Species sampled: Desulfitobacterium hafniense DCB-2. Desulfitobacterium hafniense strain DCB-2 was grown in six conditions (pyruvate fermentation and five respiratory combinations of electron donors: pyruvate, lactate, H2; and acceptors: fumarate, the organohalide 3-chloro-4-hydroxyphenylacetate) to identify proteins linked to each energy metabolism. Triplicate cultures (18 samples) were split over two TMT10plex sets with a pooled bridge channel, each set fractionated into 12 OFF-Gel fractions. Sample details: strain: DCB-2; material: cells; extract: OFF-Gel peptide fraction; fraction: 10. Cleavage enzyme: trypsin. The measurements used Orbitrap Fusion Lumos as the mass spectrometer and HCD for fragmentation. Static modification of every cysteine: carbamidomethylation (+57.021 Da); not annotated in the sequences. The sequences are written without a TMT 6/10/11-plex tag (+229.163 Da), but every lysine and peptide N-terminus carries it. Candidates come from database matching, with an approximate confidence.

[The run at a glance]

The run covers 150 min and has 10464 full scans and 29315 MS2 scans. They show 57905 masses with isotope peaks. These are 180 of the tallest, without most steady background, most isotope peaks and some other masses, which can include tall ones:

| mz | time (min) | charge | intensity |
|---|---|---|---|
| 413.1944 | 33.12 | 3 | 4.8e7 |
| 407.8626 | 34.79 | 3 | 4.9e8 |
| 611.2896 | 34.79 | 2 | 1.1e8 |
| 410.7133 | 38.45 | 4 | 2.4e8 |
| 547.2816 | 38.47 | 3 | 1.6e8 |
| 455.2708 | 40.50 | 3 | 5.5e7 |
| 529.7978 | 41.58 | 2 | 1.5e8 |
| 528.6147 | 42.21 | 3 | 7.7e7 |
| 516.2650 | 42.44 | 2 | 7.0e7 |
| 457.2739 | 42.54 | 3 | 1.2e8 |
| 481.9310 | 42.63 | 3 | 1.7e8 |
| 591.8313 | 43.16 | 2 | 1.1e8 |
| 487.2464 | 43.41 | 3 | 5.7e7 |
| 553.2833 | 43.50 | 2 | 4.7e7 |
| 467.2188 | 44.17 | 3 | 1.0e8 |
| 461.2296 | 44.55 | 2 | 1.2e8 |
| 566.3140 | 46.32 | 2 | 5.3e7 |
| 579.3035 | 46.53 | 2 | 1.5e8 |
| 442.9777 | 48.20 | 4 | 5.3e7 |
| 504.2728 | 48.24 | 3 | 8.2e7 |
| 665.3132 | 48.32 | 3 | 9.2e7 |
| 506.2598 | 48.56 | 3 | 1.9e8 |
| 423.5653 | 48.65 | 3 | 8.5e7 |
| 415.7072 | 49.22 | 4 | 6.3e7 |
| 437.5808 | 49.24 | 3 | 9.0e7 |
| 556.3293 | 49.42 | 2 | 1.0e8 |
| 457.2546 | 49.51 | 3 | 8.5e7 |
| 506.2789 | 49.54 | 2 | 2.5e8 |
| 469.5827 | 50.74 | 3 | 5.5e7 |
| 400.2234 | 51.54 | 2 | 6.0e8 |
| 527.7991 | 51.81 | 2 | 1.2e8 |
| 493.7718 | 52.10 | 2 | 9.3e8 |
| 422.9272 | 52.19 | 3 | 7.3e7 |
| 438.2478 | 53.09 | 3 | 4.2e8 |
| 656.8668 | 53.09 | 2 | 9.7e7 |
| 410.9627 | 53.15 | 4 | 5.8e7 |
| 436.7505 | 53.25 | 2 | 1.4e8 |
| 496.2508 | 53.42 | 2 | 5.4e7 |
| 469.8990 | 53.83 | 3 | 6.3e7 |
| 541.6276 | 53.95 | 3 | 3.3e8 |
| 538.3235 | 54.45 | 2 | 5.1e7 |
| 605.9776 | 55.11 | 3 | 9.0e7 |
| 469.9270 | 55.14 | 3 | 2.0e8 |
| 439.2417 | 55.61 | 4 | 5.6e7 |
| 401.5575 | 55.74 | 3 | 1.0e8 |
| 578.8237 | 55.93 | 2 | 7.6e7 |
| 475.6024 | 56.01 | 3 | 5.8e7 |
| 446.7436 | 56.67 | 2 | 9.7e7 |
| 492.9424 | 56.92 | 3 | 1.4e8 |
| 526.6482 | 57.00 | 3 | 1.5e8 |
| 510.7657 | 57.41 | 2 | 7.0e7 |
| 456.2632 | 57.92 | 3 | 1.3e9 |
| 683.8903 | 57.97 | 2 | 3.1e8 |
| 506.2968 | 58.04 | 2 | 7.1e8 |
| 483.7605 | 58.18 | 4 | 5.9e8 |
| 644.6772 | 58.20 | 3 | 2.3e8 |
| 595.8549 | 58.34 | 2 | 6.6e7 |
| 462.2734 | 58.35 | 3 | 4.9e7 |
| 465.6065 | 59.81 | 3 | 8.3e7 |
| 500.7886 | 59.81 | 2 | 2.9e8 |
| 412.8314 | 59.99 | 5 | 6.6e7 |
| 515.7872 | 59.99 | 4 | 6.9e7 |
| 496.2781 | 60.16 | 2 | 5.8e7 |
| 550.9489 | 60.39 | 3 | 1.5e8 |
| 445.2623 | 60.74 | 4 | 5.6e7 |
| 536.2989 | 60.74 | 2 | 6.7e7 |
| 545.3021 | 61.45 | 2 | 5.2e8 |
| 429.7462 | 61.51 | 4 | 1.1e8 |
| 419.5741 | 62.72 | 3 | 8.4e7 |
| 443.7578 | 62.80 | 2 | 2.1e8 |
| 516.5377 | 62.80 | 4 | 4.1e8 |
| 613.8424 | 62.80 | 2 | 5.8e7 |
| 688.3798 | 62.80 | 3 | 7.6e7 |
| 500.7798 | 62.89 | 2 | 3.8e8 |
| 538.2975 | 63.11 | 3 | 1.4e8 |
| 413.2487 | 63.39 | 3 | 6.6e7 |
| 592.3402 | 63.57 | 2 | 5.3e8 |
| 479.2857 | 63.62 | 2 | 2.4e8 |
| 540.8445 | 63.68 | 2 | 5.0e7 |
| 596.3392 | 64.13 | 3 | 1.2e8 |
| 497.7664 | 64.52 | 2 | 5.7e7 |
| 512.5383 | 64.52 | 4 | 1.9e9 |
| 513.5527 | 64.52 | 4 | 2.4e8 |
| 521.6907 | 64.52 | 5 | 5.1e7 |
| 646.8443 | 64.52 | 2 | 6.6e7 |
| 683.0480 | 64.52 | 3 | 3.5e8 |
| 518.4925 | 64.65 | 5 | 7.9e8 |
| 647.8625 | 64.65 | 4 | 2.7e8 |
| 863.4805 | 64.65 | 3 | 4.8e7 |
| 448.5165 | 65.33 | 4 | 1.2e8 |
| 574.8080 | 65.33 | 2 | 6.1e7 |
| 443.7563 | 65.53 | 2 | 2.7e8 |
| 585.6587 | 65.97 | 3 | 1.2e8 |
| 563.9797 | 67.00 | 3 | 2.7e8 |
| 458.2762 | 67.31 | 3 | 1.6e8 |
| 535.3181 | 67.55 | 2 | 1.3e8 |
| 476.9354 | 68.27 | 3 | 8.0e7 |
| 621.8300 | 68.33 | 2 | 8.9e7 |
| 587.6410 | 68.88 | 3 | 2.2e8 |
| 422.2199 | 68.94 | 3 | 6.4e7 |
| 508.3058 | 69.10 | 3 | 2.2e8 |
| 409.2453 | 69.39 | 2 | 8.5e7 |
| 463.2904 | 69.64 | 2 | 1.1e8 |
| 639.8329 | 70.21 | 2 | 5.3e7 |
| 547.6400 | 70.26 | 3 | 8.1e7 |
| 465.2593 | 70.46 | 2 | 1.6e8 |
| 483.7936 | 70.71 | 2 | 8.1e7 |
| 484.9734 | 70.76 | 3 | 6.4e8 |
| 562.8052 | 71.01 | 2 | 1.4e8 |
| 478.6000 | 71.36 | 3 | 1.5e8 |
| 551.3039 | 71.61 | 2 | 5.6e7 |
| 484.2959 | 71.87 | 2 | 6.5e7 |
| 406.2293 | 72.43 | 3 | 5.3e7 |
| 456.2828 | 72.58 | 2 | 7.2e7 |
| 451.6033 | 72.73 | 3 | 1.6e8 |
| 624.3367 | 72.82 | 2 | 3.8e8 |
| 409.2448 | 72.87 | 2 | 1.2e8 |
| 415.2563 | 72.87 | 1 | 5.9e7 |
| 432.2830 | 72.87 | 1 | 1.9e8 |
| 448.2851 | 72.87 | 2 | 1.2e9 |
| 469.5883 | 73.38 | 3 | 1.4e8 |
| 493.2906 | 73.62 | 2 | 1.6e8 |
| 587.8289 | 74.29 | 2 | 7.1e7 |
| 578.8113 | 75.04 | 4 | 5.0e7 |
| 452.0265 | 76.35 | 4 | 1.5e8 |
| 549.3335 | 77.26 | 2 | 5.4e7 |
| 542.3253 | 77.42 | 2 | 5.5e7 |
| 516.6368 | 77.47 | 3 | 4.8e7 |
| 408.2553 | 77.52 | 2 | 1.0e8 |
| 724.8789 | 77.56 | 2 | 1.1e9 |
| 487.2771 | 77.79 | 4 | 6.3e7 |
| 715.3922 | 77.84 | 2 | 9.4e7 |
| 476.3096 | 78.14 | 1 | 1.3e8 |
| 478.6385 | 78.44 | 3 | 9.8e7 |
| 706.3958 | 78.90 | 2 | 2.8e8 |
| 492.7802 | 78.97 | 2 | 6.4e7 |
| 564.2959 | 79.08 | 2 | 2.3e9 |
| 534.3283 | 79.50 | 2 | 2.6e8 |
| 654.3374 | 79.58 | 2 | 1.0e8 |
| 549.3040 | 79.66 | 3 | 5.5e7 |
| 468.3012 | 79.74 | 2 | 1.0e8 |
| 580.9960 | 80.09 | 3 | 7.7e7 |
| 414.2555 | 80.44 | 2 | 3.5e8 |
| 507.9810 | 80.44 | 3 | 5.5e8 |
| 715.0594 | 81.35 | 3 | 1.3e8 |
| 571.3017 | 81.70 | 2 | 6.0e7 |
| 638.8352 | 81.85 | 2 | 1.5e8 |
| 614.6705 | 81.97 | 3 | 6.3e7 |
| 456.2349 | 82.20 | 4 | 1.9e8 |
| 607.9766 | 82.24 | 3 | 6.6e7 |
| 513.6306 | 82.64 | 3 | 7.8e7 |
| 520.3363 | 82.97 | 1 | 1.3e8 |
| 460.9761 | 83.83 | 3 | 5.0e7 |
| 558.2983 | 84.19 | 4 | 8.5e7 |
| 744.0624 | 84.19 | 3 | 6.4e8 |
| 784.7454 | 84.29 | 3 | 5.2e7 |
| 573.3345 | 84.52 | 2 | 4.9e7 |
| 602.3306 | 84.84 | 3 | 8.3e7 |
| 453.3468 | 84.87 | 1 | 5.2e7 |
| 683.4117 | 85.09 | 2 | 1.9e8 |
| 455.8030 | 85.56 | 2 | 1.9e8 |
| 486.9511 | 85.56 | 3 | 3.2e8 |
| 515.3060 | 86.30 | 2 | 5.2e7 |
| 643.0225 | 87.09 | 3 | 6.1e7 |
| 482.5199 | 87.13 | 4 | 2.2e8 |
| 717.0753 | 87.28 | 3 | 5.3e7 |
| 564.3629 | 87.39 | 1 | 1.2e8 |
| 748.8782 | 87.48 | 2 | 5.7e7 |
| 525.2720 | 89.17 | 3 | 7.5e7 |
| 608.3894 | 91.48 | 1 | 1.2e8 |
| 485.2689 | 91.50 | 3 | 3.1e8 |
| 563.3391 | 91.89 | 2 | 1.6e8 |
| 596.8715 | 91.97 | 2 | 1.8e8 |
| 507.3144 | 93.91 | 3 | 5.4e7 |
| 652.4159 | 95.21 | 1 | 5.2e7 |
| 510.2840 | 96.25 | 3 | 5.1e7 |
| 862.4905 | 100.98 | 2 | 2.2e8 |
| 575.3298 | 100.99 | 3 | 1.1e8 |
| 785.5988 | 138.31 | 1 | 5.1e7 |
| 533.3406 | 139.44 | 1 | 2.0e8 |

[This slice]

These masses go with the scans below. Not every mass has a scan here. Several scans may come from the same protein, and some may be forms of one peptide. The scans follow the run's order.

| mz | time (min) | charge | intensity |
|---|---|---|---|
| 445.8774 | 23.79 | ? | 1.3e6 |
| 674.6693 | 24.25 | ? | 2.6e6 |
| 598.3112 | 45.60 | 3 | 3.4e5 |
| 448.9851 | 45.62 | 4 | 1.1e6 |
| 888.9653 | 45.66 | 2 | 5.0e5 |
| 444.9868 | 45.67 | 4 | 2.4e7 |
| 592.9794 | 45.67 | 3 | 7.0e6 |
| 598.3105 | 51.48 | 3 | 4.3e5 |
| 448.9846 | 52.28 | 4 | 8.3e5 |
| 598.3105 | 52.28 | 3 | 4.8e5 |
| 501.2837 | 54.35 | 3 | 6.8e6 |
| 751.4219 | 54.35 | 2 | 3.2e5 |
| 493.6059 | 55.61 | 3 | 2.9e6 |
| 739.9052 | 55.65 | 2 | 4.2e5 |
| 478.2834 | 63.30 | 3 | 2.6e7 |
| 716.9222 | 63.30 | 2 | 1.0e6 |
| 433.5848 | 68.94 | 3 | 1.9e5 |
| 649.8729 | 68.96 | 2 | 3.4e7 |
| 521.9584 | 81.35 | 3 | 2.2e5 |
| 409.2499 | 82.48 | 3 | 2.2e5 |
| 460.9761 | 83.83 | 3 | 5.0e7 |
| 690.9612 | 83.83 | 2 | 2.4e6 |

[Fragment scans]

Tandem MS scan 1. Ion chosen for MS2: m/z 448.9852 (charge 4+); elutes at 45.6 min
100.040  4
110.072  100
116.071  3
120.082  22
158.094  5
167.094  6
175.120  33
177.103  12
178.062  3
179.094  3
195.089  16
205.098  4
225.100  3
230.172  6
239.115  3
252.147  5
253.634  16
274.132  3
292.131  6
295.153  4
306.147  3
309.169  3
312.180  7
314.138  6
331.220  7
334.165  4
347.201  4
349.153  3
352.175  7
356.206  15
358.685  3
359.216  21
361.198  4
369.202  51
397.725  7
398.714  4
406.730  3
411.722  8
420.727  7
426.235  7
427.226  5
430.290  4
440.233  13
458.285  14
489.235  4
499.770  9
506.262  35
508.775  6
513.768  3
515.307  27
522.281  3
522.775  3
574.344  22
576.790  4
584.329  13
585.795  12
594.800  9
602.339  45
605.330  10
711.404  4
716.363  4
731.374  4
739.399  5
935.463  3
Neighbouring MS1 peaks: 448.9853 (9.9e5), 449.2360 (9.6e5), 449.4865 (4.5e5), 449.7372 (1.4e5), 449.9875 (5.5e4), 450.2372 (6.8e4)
Assignment: unknown

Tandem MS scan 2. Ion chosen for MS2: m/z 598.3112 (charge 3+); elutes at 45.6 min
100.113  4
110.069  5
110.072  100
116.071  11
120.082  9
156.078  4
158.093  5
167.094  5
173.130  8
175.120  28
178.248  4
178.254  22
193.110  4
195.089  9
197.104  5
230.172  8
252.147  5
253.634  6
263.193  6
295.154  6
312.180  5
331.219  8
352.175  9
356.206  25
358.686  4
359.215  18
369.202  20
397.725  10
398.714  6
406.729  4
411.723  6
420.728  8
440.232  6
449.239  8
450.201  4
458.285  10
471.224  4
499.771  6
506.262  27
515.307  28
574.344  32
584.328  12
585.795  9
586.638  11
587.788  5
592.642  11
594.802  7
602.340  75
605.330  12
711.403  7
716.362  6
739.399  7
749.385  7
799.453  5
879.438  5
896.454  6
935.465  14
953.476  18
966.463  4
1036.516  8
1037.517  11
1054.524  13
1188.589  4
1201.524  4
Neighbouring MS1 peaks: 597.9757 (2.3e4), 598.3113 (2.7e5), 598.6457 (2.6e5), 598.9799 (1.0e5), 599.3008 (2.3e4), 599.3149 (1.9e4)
Assignment: unknown

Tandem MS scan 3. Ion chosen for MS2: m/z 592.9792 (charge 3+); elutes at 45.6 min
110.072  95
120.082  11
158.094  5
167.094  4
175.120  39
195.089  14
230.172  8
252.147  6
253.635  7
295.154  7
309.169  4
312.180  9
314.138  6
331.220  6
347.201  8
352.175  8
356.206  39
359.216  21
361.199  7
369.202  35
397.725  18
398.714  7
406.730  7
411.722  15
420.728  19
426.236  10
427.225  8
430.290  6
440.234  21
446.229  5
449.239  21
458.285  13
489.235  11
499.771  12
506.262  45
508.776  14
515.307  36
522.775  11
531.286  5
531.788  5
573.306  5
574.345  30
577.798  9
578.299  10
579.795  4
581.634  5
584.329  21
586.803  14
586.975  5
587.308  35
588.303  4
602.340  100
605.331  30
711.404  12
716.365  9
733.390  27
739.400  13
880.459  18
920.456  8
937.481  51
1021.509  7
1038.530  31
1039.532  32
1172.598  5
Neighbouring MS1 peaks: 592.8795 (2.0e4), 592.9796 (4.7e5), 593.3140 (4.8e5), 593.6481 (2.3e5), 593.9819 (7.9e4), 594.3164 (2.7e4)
Assignment: EVGSHTGFQVHGHR
Match confidence: very strong, 99%
Fragment ions:
* 110.072 = immonium H
* 120.082 = immonium F
* 158.094 = y1-NH3
* 167.094 = int(HG-CO)
* 175.120 = y1
* 195.089 = int(HG)
* 230.172 = cleaved tag
* 253.635 = y4++
* 295.154 = y2-NH3
* 312.180 = y2
* 331.220 = a1
* 352.175 = y3-NH3
* 359.216 = b1
* 361.199 = b5-H2O++
* 369.202 = y3
* 411.722 = b6-H2O++
* 420.728 = b6++
* 430.290 = a2
* 440.234 = b7-H2O++
* 449.239 = b7++
* 458.285 = b2
* 489.235 = y4-NH3
* 506.262 = y4
* 515.307 = b3
* 522.775 = b8++
* 574.345 = a4
* 577.798 = b9-H2O++
* 578.299 = b9-H2O++ isotope
* 584.329 = b4-H2O
* 586.803 = b9++
* 586.975 = precursor-H2O+++
* 587.308 = precursor-NH3+++
* 588.303 = y10++
* 602.340 = b4
* 605.331 = y5
* 711.404 = a5
* 716.365 = y6-NH3
* 733.390 = y6
* 739.400 = b5
* 880.459 = y7
* 920.456 = y8-NH3
* 937.481 = y8
* 1021.509 = y9-NH3
* 1038.530 = y9
* 1039.532 = y9 isotope
* 1172.598 = b9

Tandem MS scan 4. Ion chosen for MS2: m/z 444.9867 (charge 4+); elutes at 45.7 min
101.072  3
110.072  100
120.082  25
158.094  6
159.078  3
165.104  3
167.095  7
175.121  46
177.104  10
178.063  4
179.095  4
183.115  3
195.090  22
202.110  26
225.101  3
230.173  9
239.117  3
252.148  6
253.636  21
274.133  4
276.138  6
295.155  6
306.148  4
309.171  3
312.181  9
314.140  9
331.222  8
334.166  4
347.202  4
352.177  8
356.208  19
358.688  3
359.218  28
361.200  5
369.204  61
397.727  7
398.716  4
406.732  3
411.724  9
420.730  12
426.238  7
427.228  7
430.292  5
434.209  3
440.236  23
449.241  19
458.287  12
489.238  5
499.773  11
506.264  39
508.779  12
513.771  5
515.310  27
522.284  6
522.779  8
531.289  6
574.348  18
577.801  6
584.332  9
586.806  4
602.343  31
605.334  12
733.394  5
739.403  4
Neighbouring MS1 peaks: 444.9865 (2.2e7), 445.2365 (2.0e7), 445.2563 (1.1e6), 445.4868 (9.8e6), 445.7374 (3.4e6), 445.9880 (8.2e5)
The same neutral mass as scan 3, in a different charge state and at about the same time. The peaks in common include that scan's b9++, y1, y2, y3, y4, y4++, y5 and y6.
Assignment: EVGSHTGFQVHGHR
Match confidence: very strong, 99%
Fragment ions:
* 101.072 = immonium Q
* 110.072 = immonium H
* 120.082 = immonium F
* 158.094 = y1-NH3
* 159.078 = int(TG)
* 167.095 = int(HG-CO)
* 175.121 = y1
* 195.090 = int(HG)
* 225.101 = int(SH)
* 230.173 = cleaved tag
* 239.117 = int(HT)
* 253.636 = y4++
* 276.138 = int(FQ)
* 295.155 = y2-NH3
* 306.148 = int(TGF)
* 312.181 = y2
* 331.222 = a1
* 352.177 = y3-NH3
* 358.688 = y6-NH3++
* 359.218 = b1
* 361.200 = b5-H2O++
* 369.204 = y3
* 411.724 = b6-H2O++
* 420.730 = b6++
* 430.292 = a2
* 434.209 = int(TGFQ)
* 440.236 = b7-H2O++
* 449.241 = b7++
* 458.287 = b2
* 489.238 = y4-NH3
* 506.264 = y4
* 513.771 = b8-H2O++
* 515.310 = b3
* 522.779 = b8++
* 574.348 = a4
* 577.801 = b9-H2O++
* 584.332 = b4-H2O
* 586.806 = b9++
* 602.343 = b4
* 605.334 = y5
* 733.394 = y6
* 739.403 = b5

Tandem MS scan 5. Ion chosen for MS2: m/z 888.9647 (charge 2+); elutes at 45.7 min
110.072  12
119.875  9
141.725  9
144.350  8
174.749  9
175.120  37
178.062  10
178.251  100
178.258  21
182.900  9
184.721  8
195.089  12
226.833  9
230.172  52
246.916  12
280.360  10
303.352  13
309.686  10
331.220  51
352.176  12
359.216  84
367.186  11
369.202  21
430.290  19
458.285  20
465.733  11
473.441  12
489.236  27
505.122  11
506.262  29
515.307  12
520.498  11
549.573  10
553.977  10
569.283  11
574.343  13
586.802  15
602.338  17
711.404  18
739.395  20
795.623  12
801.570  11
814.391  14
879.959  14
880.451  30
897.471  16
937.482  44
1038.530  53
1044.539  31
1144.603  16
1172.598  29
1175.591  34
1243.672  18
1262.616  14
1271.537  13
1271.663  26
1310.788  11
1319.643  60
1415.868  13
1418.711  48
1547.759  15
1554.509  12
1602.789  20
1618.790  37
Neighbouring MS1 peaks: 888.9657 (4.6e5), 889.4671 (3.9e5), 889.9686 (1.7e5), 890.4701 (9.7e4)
The same neutral mass as scan 3, at another charge and at about the same time. The peaks in common include scan 3's b9, b9++, y1, y3, y4, y7, y8 and y9.
Assignment: EVGSHTGFQVHGHR
Match confidence: very strong, 99%
Fragment ions:
* 110.072 = immonium H
* 175.120 = y1
* 195.089 = int(HG)
* 230.172 = cleaved tag
* 331.220 = a1
* 352.176 = y3-NH3
* 359.216 = b1
* 369.202 = y3
* 430.290 = a2
* 458.285 = b2
* 489.236 = y4-NH3
* 506.262 = y4
* 515.307 = b3
* 574.343 = a4
* 586.802 = b9++
* 602.338 = b4
* 711.404 = a5
* 739.395 = b5
* 879.959 = precursor-H2O++
* 880.451 = y7
* 897.471 = b7
* 937.482 = y8
* 1038.530 = y9
* 1044.539 = b8
* 1144.603 = a9
* 1172.598 = b9
* 1175.591 = y10
* 1243.672 = a10
* 1262.616 = y11
* 1271.663 = b10
* 1319.643 = y12
* 1418.711 = y13

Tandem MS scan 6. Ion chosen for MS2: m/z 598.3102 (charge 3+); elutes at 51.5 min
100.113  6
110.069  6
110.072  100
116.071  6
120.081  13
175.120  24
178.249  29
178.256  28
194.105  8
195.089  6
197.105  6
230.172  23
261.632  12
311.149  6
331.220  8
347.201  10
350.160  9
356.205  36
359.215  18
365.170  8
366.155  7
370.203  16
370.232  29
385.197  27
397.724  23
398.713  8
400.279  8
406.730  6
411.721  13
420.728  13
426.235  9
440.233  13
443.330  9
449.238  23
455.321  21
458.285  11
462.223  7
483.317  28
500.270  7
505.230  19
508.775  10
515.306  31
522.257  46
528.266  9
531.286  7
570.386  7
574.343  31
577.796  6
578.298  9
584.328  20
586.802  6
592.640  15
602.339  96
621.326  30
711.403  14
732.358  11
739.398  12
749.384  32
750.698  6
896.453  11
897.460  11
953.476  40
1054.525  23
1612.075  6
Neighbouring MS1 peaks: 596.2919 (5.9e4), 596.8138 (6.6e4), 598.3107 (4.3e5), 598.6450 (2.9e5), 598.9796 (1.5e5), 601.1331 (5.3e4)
Compared with scan 4, this peptide measures about 15.99 Da heavier. Shared peaks include scan 4's b2, b3, b4, b5, b6++, b7++, b9++ and y1. Moved by the same mass, divided by the ion's charge: that scan's y3 to 385.197, y4 to 522.257, y4++ to 261.632, y5 to 621.326, y6 to 749.384.
Assignment: EVGSHTGFQVHGH[+15.9949]R
Match confidence: moderate, 75%
Fragment ions:
* 110.072 = immonium H
* 120.081 = immonium F
* 175.120 = y1
* 195.089 = int(HG)
* 230.172 = cleaved tag
* 261.632 = y4++
* 311.149 = y2-NH3
* 331.220 = a1
* 359.215 = b1
* 370.203 = b5++
* 385.197 = y3
* 411.721 = b6-H2O++
* 420.728 = b6++
* 440.233 = b7-H2O++
* 449.238 = b7++
* 458.285 = b2
* 505.230 = y4-NH3
* 515.306 = b3
* 522.257 = y4
* 574.343 = a4
* 577.796 = b9-H2O++
* 578.298 = b9-H2O++ isotope
* 584.328 = b4-H2O
* 586.802 = b9++
* 592.640 = precursor-NH3+++
* 602.339 = b4
* 621.326 = y5
* 711.403 = a5
* 732.358 = y6-NH3
* 739.398 = b5
* 749.384 = y6
* 896.453 = y7
* 897.460 = y7 isotope
* 953.476 = y8
* 1054.525 = y9

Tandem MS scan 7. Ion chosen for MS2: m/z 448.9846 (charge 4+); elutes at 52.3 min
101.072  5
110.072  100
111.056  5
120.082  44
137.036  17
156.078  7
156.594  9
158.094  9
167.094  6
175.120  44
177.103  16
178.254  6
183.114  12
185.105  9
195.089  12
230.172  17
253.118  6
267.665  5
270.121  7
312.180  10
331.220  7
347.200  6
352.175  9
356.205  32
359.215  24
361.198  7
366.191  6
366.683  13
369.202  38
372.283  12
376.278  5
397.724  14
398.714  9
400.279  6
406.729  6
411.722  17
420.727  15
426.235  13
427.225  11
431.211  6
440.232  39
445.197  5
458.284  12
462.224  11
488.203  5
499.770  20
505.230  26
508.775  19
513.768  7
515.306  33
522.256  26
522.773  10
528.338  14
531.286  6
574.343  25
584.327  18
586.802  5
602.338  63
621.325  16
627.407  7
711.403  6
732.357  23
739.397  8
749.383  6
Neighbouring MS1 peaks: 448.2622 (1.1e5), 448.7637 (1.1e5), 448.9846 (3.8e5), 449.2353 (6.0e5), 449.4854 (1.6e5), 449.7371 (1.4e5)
Compared with scan 4, this peptide measures about 15.99 Da heavier. Recurring here: that scan's b4, b5, b6++, b8++, b9++, y1, y2 and y3. Shifted by that mass: scan 4's y4 to 522.256, y5 to 621.325, y6 to 749.383.
Assignment: EVGSHTGFQVH[+15.9949]GHR
Match confidence: strong, 90%
Fragment ions:
* 101.072 = immonium Q
* 110.072 = immonium H
* 120.082 = immonium F
* 156.594 = y2++
* 158.094 = y1-NH3
* 167.094 = int(GH-CO)
* 175.120 = y1
* 185.105 = y3++
* 195.089 = int(GH)
* 230.172 = cleaved tag
* 253.118 = y4-NH3++
* 312.180 = y2
* 331.220 = a1
* 359.215 = b1
* 361.198 = b5-H2O++
* 366.683 = y6-NH3++
* 369.202 = y3
* 411.722 = b6-H2O++
* 420.727 = b6++
* 440.232 = b7-H2O++
* 458.284 = b2
* 505.230 = y4-NH3
* 513.768 = b8-H2O++
* 515.306 = b3
* 522.256 = y4
* 522.773 = b8++
* 574.343 = a4
* 584.327 = b4-H2O
* 586.802 = b9++
* 602.338 = b4
* 621.325 = y5
* 711.403 = a5
* 732.357 = y6-NH3
* 739.397 = b5
* 749.383 = y6

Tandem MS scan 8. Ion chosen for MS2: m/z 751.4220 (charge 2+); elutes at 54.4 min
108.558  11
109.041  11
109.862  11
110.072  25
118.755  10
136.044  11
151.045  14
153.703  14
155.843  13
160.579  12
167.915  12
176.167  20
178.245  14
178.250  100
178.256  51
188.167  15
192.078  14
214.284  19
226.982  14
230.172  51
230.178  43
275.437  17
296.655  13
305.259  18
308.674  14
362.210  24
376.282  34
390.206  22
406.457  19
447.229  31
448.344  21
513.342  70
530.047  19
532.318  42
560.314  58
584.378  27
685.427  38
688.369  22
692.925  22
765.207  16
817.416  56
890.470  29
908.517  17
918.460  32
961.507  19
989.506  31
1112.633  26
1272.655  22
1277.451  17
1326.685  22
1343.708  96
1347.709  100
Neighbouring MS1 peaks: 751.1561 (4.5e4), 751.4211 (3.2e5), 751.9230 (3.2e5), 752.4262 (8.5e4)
Assignment: CGLQETAHK
Match confidence: very strong, 99%
Fragment ions:
* 110.072 = immonium H
* 230.172 = cleaved tag
* 362.210 = a1
* 376.282 = y1
* 390.206 = b1
* 447.229 = b2
* 513.342 = y2
* 532.318 = a3
* 560.314 = b3
* 584.378 = y3
* 685.427 = y4
* 688.369 = b4
* 817.416 = b5
* 890.470 = a6
* 918.460 = b6
* 961.507 = a7
* 989.506 = b7
* 1112.633 = y8

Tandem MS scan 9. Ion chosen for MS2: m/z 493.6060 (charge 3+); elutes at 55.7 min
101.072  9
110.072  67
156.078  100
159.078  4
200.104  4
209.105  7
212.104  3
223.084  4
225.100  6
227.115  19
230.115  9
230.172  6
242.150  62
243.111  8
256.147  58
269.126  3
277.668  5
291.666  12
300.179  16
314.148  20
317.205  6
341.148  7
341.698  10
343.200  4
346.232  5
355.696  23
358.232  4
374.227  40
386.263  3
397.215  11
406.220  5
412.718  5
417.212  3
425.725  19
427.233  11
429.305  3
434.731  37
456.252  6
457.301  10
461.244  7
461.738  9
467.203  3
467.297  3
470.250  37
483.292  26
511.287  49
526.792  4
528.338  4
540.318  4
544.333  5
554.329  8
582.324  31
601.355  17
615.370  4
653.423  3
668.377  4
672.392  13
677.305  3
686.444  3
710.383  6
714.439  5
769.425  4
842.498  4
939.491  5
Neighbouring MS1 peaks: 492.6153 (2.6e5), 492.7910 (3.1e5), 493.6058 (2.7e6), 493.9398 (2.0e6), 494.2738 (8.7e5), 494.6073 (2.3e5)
Assignment: SGHAQTGALLSAH
Match confidence: very strong, 99%
Fragment ions:
* 101.072 = immonium Q
* 110.072 = immonium H
* 156.078 = y1
* 159.078 = int(TG)
* 200.104 = int(AQ)
* 209.105 = y2-H2O
* 212.104 = int(QT-H2O)
* 227.115 = y2
* 230.115 = int(QT)
* 230.172 = cleaved tag
* 242.150 = int(GAL)
* 256.147 = b3++
* 291.666 = b4++
* 314.148 = y3
* 317.205 = b1
* 343.200 = int(TGAL)
* 346.232 = a2
* 355.696 = b5++
* 374.227 = b2
* 397.215 = b6-H2O++
* 406.220 = b6++
* 425.725 = b7-H2O++
* 427.233 = y4
* 434.731 = b7++
* 461.244 = b8-H2O++
* 461.738 = b8-NH3++
* 470.250 = b8++
* 483.292 = a3
* 511.287 = b3
* 526.792 = b9++
* 540.318 = y5
* 554.329 = a4
* 582.324 = b4
* 668.377 = y7
* 710.383 = b5
* 769.425 = y8
* 939.491 = b8

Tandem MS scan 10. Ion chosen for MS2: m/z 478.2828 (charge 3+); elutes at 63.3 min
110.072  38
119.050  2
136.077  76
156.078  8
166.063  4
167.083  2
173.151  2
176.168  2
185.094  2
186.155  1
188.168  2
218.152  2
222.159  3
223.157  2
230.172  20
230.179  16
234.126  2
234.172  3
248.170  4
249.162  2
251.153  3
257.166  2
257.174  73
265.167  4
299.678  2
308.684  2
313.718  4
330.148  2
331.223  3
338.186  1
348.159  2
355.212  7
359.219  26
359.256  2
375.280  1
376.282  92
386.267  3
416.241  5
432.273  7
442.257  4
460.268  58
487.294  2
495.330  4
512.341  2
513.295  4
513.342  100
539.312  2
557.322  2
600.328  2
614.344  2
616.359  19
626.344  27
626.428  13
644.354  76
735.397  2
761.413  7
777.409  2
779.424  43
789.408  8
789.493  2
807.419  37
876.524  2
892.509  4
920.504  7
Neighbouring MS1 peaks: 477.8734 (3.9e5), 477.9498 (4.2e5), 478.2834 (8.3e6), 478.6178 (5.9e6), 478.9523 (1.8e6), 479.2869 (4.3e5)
Assignment: ETPSYIHK
Match confidence: very strong, 99%
Fragment ions:
* 110.072 = immonium H
* 136.077 = immonium Y
* 167.083 = int(PS-H2O)
* 185.094 = int(PS)
* 223.157 = int(IH-CO)
* 230.172 = cleaved tag
* 251.153 = int(IH)
* 257.174 = y2++
* 313.718 = y3++
* 330.148 = int(PSY-H2O)
* 331.223 = a1
* 348.159 = int(PSY)
* 359.219 = b1
* 359.256 = y1-NH3
* 376.282 = y1
* 432.273 = a2
* 442.257 = b2-H2O
* 460.268 = b2
* 487.294 = y6++
* 495.330 = y2-H2O
* 513.342 = y2
* 539.312 = b3-H2O
* 557.322 = b3
* 616.359 = a4
* 626.344 = b4-H2O
* 626.428 = y3
* 644.354 = b4
* 779.424 = a5
* 789.408 = b5-H2O
* 789.493 = y4
* 807.419 = b5
* 876.524 = y5
* 892.509 = a6
* 920.504 = b6

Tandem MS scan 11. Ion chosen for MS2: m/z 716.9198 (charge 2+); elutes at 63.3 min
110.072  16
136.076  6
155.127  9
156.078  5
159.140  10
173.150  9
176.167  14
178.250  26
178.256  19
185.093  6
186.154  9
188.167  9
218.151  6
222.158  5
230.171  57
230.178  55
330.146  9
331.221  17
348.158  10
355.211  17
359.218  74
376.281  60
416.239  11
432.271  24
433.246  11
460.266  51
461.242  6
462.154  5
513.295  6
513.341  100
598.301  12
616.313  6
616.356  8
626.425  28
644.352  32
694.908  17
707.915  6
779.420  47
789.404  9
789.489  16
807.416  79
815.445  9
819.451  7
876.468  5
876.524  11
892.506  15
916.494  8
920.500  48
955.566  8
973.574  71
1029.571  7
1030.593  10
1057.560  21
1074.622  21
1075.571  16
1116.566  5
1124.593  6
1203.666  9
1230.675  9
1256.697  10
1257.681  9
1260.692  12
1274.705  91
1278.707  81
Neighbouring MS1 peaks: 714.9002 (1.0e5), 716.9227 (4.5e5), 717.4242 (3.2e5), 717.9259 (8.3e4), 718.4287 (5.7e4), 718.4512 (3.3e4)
The same neutral mass as scan 10, at another charge and at about the same time. Shared peaks include scan 10's b4, b5, b6, y1, y2, y3, y4 and y5.
Assignment: ETPSYIHK
Match confidence: very strong, 99%
Fragment ions:
* 110.072 = immonium H
* 136.076 = immonium Y
* 185.093 = int(PS)
* 230.171 = cleaved tag
* 330.146 = int(PSY-H2O)
* 331.221 = a1
* 348.158 = int(PSY)
* 359.218 = b1
* 376.281 = y1
* 432.271 = a2
* 460.266 = b2
* 461.242 = int(PSYI)
* 513.341 = y2
* 598.301 = int(PSYIH)
* 616.356 = a4
* 626.425 = y3
* 644.352 = b4
* 707.915 = precursor-H2O++
* 779.420 = a5
* 789.404 = b5-H2O
* 789.489 = y4
* 807.416 = b5
* 876.524 = y5
* 892.506 = a6
* 920.500 = b6
* 955.566 = y6-H2O
* 973.574 = y6
* 1029.571 = a7
* 1057.560 = b7
* 1074.622 = y7

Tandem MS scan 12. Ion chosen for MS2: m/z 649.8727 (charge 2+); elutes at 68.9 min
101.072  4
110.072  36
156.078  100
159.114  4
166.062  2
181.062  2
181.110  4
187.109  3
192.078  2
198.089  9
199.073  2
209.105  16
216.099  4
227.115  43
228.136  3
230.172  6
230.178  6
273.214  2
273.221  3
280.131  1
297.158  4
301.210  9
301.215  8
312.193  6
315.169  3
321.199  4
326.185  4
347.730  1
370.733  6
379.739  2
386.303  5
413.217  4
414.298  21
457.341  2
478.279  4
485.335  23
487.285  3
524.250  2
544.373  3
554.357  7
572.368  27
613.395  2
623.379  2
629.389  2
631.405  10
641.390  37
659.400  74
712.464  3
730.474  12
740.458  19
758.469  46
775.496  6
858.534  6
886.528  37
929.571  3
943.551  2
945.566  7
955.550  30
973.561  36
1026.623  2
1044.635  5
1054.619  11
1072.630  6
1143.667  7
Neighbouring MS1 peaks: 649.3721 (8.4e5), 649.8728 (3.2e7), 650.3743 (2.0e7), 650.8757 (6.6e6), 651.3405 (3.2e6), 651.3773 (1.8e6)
Assignment: AIASSVQSVAH
Match confidence: very strong, 99%
Fragment ions:
* 101.072 = immonium Q
* 110.072 = immonium H
* 156.078 = y1
* 159.114 = int(SV-CO)
* 187.109 = int(SV)
* 198.089 = int(QS-H2O)
* 209.105 = y2-H2O
* 216.099 = int(QS)
* 227.115 = y2
* 228.136 = int(VQ)
* 230.172 = cleaved tag
* 273.214 = a1
* 297.158 = int(SVQ-H2O)
* 301.210 = b1
* 315.169 = int(SVQ)
* 326.185 = y3
* 386.303 = a2
* 413.217 = y4
* 414.298 = b2
* 457.341 = a3
* 485.335 = b3
* 524.250 = y5-NH3
* 544.373 = a4
* 554.357 = b4-H2O
* 572.368 = b4
* 631.405 = a5
* 641.390 = b5-H2O
* 659.400 = b5
* 730.474 = a6
* 740.458 = b6-H2O
* 758.469 = b6
* 858.534 = a7
* 886.528 = b7
* 945.566 = a8
* 955.550 = b8-H2O
* 973.561 = b8
* 1044.635 = a9
* 1054.619 = b9-H2O
* 1072.630 = b9
* 1143.667 = b10

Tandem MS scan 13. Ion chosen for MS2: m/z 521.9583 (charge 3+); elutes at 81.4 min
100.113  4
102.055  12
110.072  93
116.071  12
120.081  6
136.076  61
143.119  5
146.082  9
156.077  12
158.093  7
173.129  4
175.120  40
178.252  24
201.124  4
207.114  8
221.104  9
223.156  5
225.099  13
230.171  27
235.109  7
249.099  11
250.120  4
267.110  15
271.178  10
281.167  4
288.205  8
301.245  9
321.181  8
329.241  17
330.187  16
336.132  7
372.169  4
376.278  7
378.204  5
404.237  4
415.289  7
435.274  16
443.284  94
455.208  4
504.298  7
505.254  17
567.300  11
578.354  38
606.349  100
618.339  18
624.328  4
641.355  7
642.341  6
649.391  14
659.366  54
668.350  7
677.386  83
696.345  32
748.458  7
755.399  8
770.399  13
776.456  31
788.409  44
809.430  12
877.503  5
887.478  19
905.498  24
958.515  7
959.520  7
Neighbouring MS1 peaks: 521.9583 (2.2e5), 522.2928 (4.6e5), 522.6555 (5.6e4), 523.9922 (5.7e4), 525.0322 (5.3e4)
Assignment: VNYAVEHSFLR
Match confidence: very strong, 99%
Fragment ions:
* 102.055 = immonium E
* 110.072 = immonium H
* 120.081 = immonium F
* 136.076 = immonium Y
* 158.093 = y1-NH3
* 175.120 = y1
* 207.114 = int(YA-CO)
* 225.099 = int(HS)
* 230.171 = cleaved tag
* 235.109 = int(YA)
* 249.099 = int(EH-H2O)
* 267.110 = int(EH)
* 271.178 = y2-NH3
* 288.205 = y2
* 301.245 = a1
* 321.181 = y5-H2O++
* 329.241 = b1
* 330.187 = y5++
* 372.169 = int(HSF)
* 415.289 = a2
* 435.274 = y3
* 443.284 = b2
* 504.298 = y4-H2O
* 578.354 = a3
* 606.349 = b3
* 641.355 = y5-H2O
* 642.341 = y5-NH3
* 649.391 = a4
* 659.366 = y5
* 677.386 = b4
* 748.458 = a5
* 770.399 = y6-H2O
* 776.456 = b5
* 788.409 = y6
* 877.503 = a6
* 887.478 = y7
* 905.498 = b6
* 958.515 = y8
* 959.520 = y8 isotope

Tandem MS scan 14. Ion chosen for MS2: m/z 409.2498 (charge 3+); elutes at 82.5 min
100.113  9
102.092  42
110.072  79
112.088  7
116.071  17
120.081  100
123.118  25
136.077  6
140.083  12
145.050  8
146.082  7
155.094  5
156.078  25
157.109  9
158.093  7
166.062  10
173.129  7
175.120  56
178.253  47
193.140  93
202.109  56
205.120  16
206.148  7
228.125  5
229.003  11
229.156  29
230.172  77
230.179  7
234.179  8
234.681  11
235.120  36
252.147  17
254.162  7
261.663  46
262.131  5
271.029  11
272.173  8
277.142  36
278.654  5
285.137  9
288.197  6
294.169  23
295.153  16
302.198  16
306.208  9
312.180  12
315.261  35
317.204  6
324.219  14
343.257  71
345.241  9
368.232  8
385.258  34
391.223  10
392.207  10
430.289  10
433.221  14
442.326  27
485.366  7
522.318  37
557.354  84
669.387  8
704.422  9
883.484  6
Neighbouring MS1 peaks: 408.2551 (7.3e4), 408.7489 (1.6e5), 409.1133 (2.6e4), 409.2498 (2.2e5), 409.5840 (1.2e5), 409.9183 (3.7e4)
Assignment: IVDFHRPL
Match confidence: very strong, 99%
Fragment ions:
* 110.072 = immonium H
* 112.088 = immonium R-NH3
* 120.081 = immonium F
* 229.156 = y2
* 230.172 = cleaved tag
* 261.663 = y4++
* 315.261 = a1
* 343.257 = b1
* 368.232 = y3-NH3
* 385.258 = y3
* 391.223 = int(HRP)
* 442.326 = b2
* 522.318 = y4
* 557.354 = b3
* 669.387 = y5
* 704.422 = b4
* 883.484 = y7

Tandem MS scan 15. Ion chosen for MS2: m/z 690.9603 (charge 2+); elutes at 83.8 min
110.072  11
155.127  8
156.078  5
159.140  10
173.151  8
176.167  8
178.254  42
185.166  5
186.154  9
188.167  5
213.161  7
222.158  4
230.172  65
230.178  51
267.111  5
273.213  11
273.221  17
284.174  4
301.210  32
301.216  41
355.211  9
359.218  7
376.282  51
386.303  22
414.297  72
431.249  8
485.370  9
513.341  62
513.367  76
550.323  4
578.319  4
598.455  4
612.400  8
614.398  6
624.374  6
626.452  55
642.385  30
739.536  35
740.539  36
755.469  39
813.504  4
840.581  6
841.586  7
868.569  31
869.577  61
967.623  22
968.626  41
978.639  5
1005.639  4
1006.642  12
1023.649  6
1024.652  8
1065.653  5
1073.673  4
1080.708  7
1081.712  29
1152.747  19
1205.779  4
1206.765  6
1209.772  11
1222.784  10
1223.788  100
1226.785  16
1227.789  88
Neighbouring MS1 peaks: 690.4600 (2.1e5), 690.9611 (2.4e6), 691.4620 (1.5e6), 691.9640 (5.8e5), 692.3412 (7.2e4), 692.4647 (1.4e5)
Assignment: AIVILEHK
Match confidence: very strong, 99%
Fragment ions:
* 110.072 = immonium H
* 185.166 = int(IV-CO)
* 213.161 = int(IV)
* 230.172 = cleaved tag
* 267.111 = int(EH)
* 273.213 = a1
* 301.210 = b1
* 376.282 = y1
* 386.303 = a2
* 414.297 = b2
* 485.370 = a3
* 513.341 = y2
* 513.367 = b3
* 598.455 = a4
* 624.374 = y3-H2O
* 626.452 = b4
* 642.385 = y3
* 739.536 = b5
* 755.469 = y4
* 967.623 = y6
* 1005.639 = b7
* 1080.708 = y7

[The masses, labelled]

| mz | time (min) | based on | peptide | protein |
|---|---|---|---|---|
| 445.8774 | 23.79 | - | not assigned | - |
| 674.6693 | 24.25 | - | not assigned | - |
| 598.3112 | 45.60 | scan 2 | not assigned | - |
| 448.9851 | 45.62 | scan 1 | not assigned | - |
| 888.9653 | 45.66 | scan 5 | EVGSHTGFQVHGHR | Ferric uptake regulator, Fur family (B8FT71) |
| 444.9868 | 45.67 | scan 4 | EVGSHTGFQVHGHR | Ferric uptake regulator, Fur family (B8FT71) |
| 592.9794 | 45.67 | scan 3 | EVGSHTGFQVHGHR | Ferric uptake regulator, Fur family (B8FT71) |
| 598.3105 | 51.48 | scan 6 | EVGSHTGFQVHGH[+15.9949]R (uncertain) | Ferric uptake regulator, Fur family (B8FT71), if the peptide is right |
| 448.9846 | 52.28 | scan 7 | EVGSHTGFQVH[+15.9949]GHR | Ferric uptake regulator, Fur family (B8FT71) |
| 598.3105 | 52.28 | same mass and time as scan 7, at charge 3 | EVGSHTGFQVH[+15.9949]GHR | Ferric uptake regulator, Fur family (B8FT71) |
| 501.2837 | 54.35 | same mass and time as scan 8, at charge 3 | CGLQETAHK | FMN-binding domain protein (B8FW16) |
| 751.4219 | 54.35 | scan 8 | CGLQETAHK | FMN-binding domain protein (B8FW16) |
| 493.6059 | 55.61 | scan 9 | SGHAQTGALLSAH | Metal dependent phosphohydrolase (B8FQU9) |
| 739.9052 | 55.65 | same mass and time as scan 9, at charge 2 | SGHAQTGALLSAH | Metal dependent phosphohydrolase (B8FQU9) |
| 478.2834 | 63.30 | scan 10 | ETPSYIHK | FMN-binding domain protein (B8FW16) |
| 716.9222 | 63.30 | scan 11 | ETPSYIHK | FMN-binding domain protein (B8FW16) |
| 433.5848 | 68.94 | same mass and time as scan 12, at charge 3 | AIASSVQSVAH | FMN-binding domain protein (B8FW16) |
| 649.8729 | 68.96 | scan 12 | AIASSVQSVAH | FMN-binding domain protein (B8FW16) |
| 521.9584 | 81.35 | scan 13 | VNYAVEHSFLR | Metal dependent phosphohydrolase (B8FQU9) |
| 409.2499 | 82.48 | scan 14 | IVDFHRPL | Ferric uptake regulator, Fur family (B8FT71) |
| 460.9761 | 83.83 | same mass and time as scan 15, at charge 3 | AIVILEHK | FMN-binding domain protein (B8FW16) |
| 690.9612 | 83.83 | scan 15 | AIVILEHK | FMN-binding domain protein (B8FW16) |

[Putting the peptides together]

- Scans 3, 4, 5, 7 and 14: 2 peptides of Ferric uptake regulator, Fur family (Dhaf_4078, B8FT71). These scans cover residues 99-106 and 112-125 of its 144 residues. Scan 6 may belong here too.
- Scans 8, 10, 11, 12 and 15: 4 peptides of FMN-binding domain protein (Dhaf_0738, B8FW16). These scans cover residues 92-107, 144-154 and 269-277 of its 392 residues.
- Scans 9 and 13: 2 peptides of Metal dependent phosphohydrolase (Dhaf_3619, B8FQU9). These scans cover residues 79-91 and 155-165 of its 220 residues.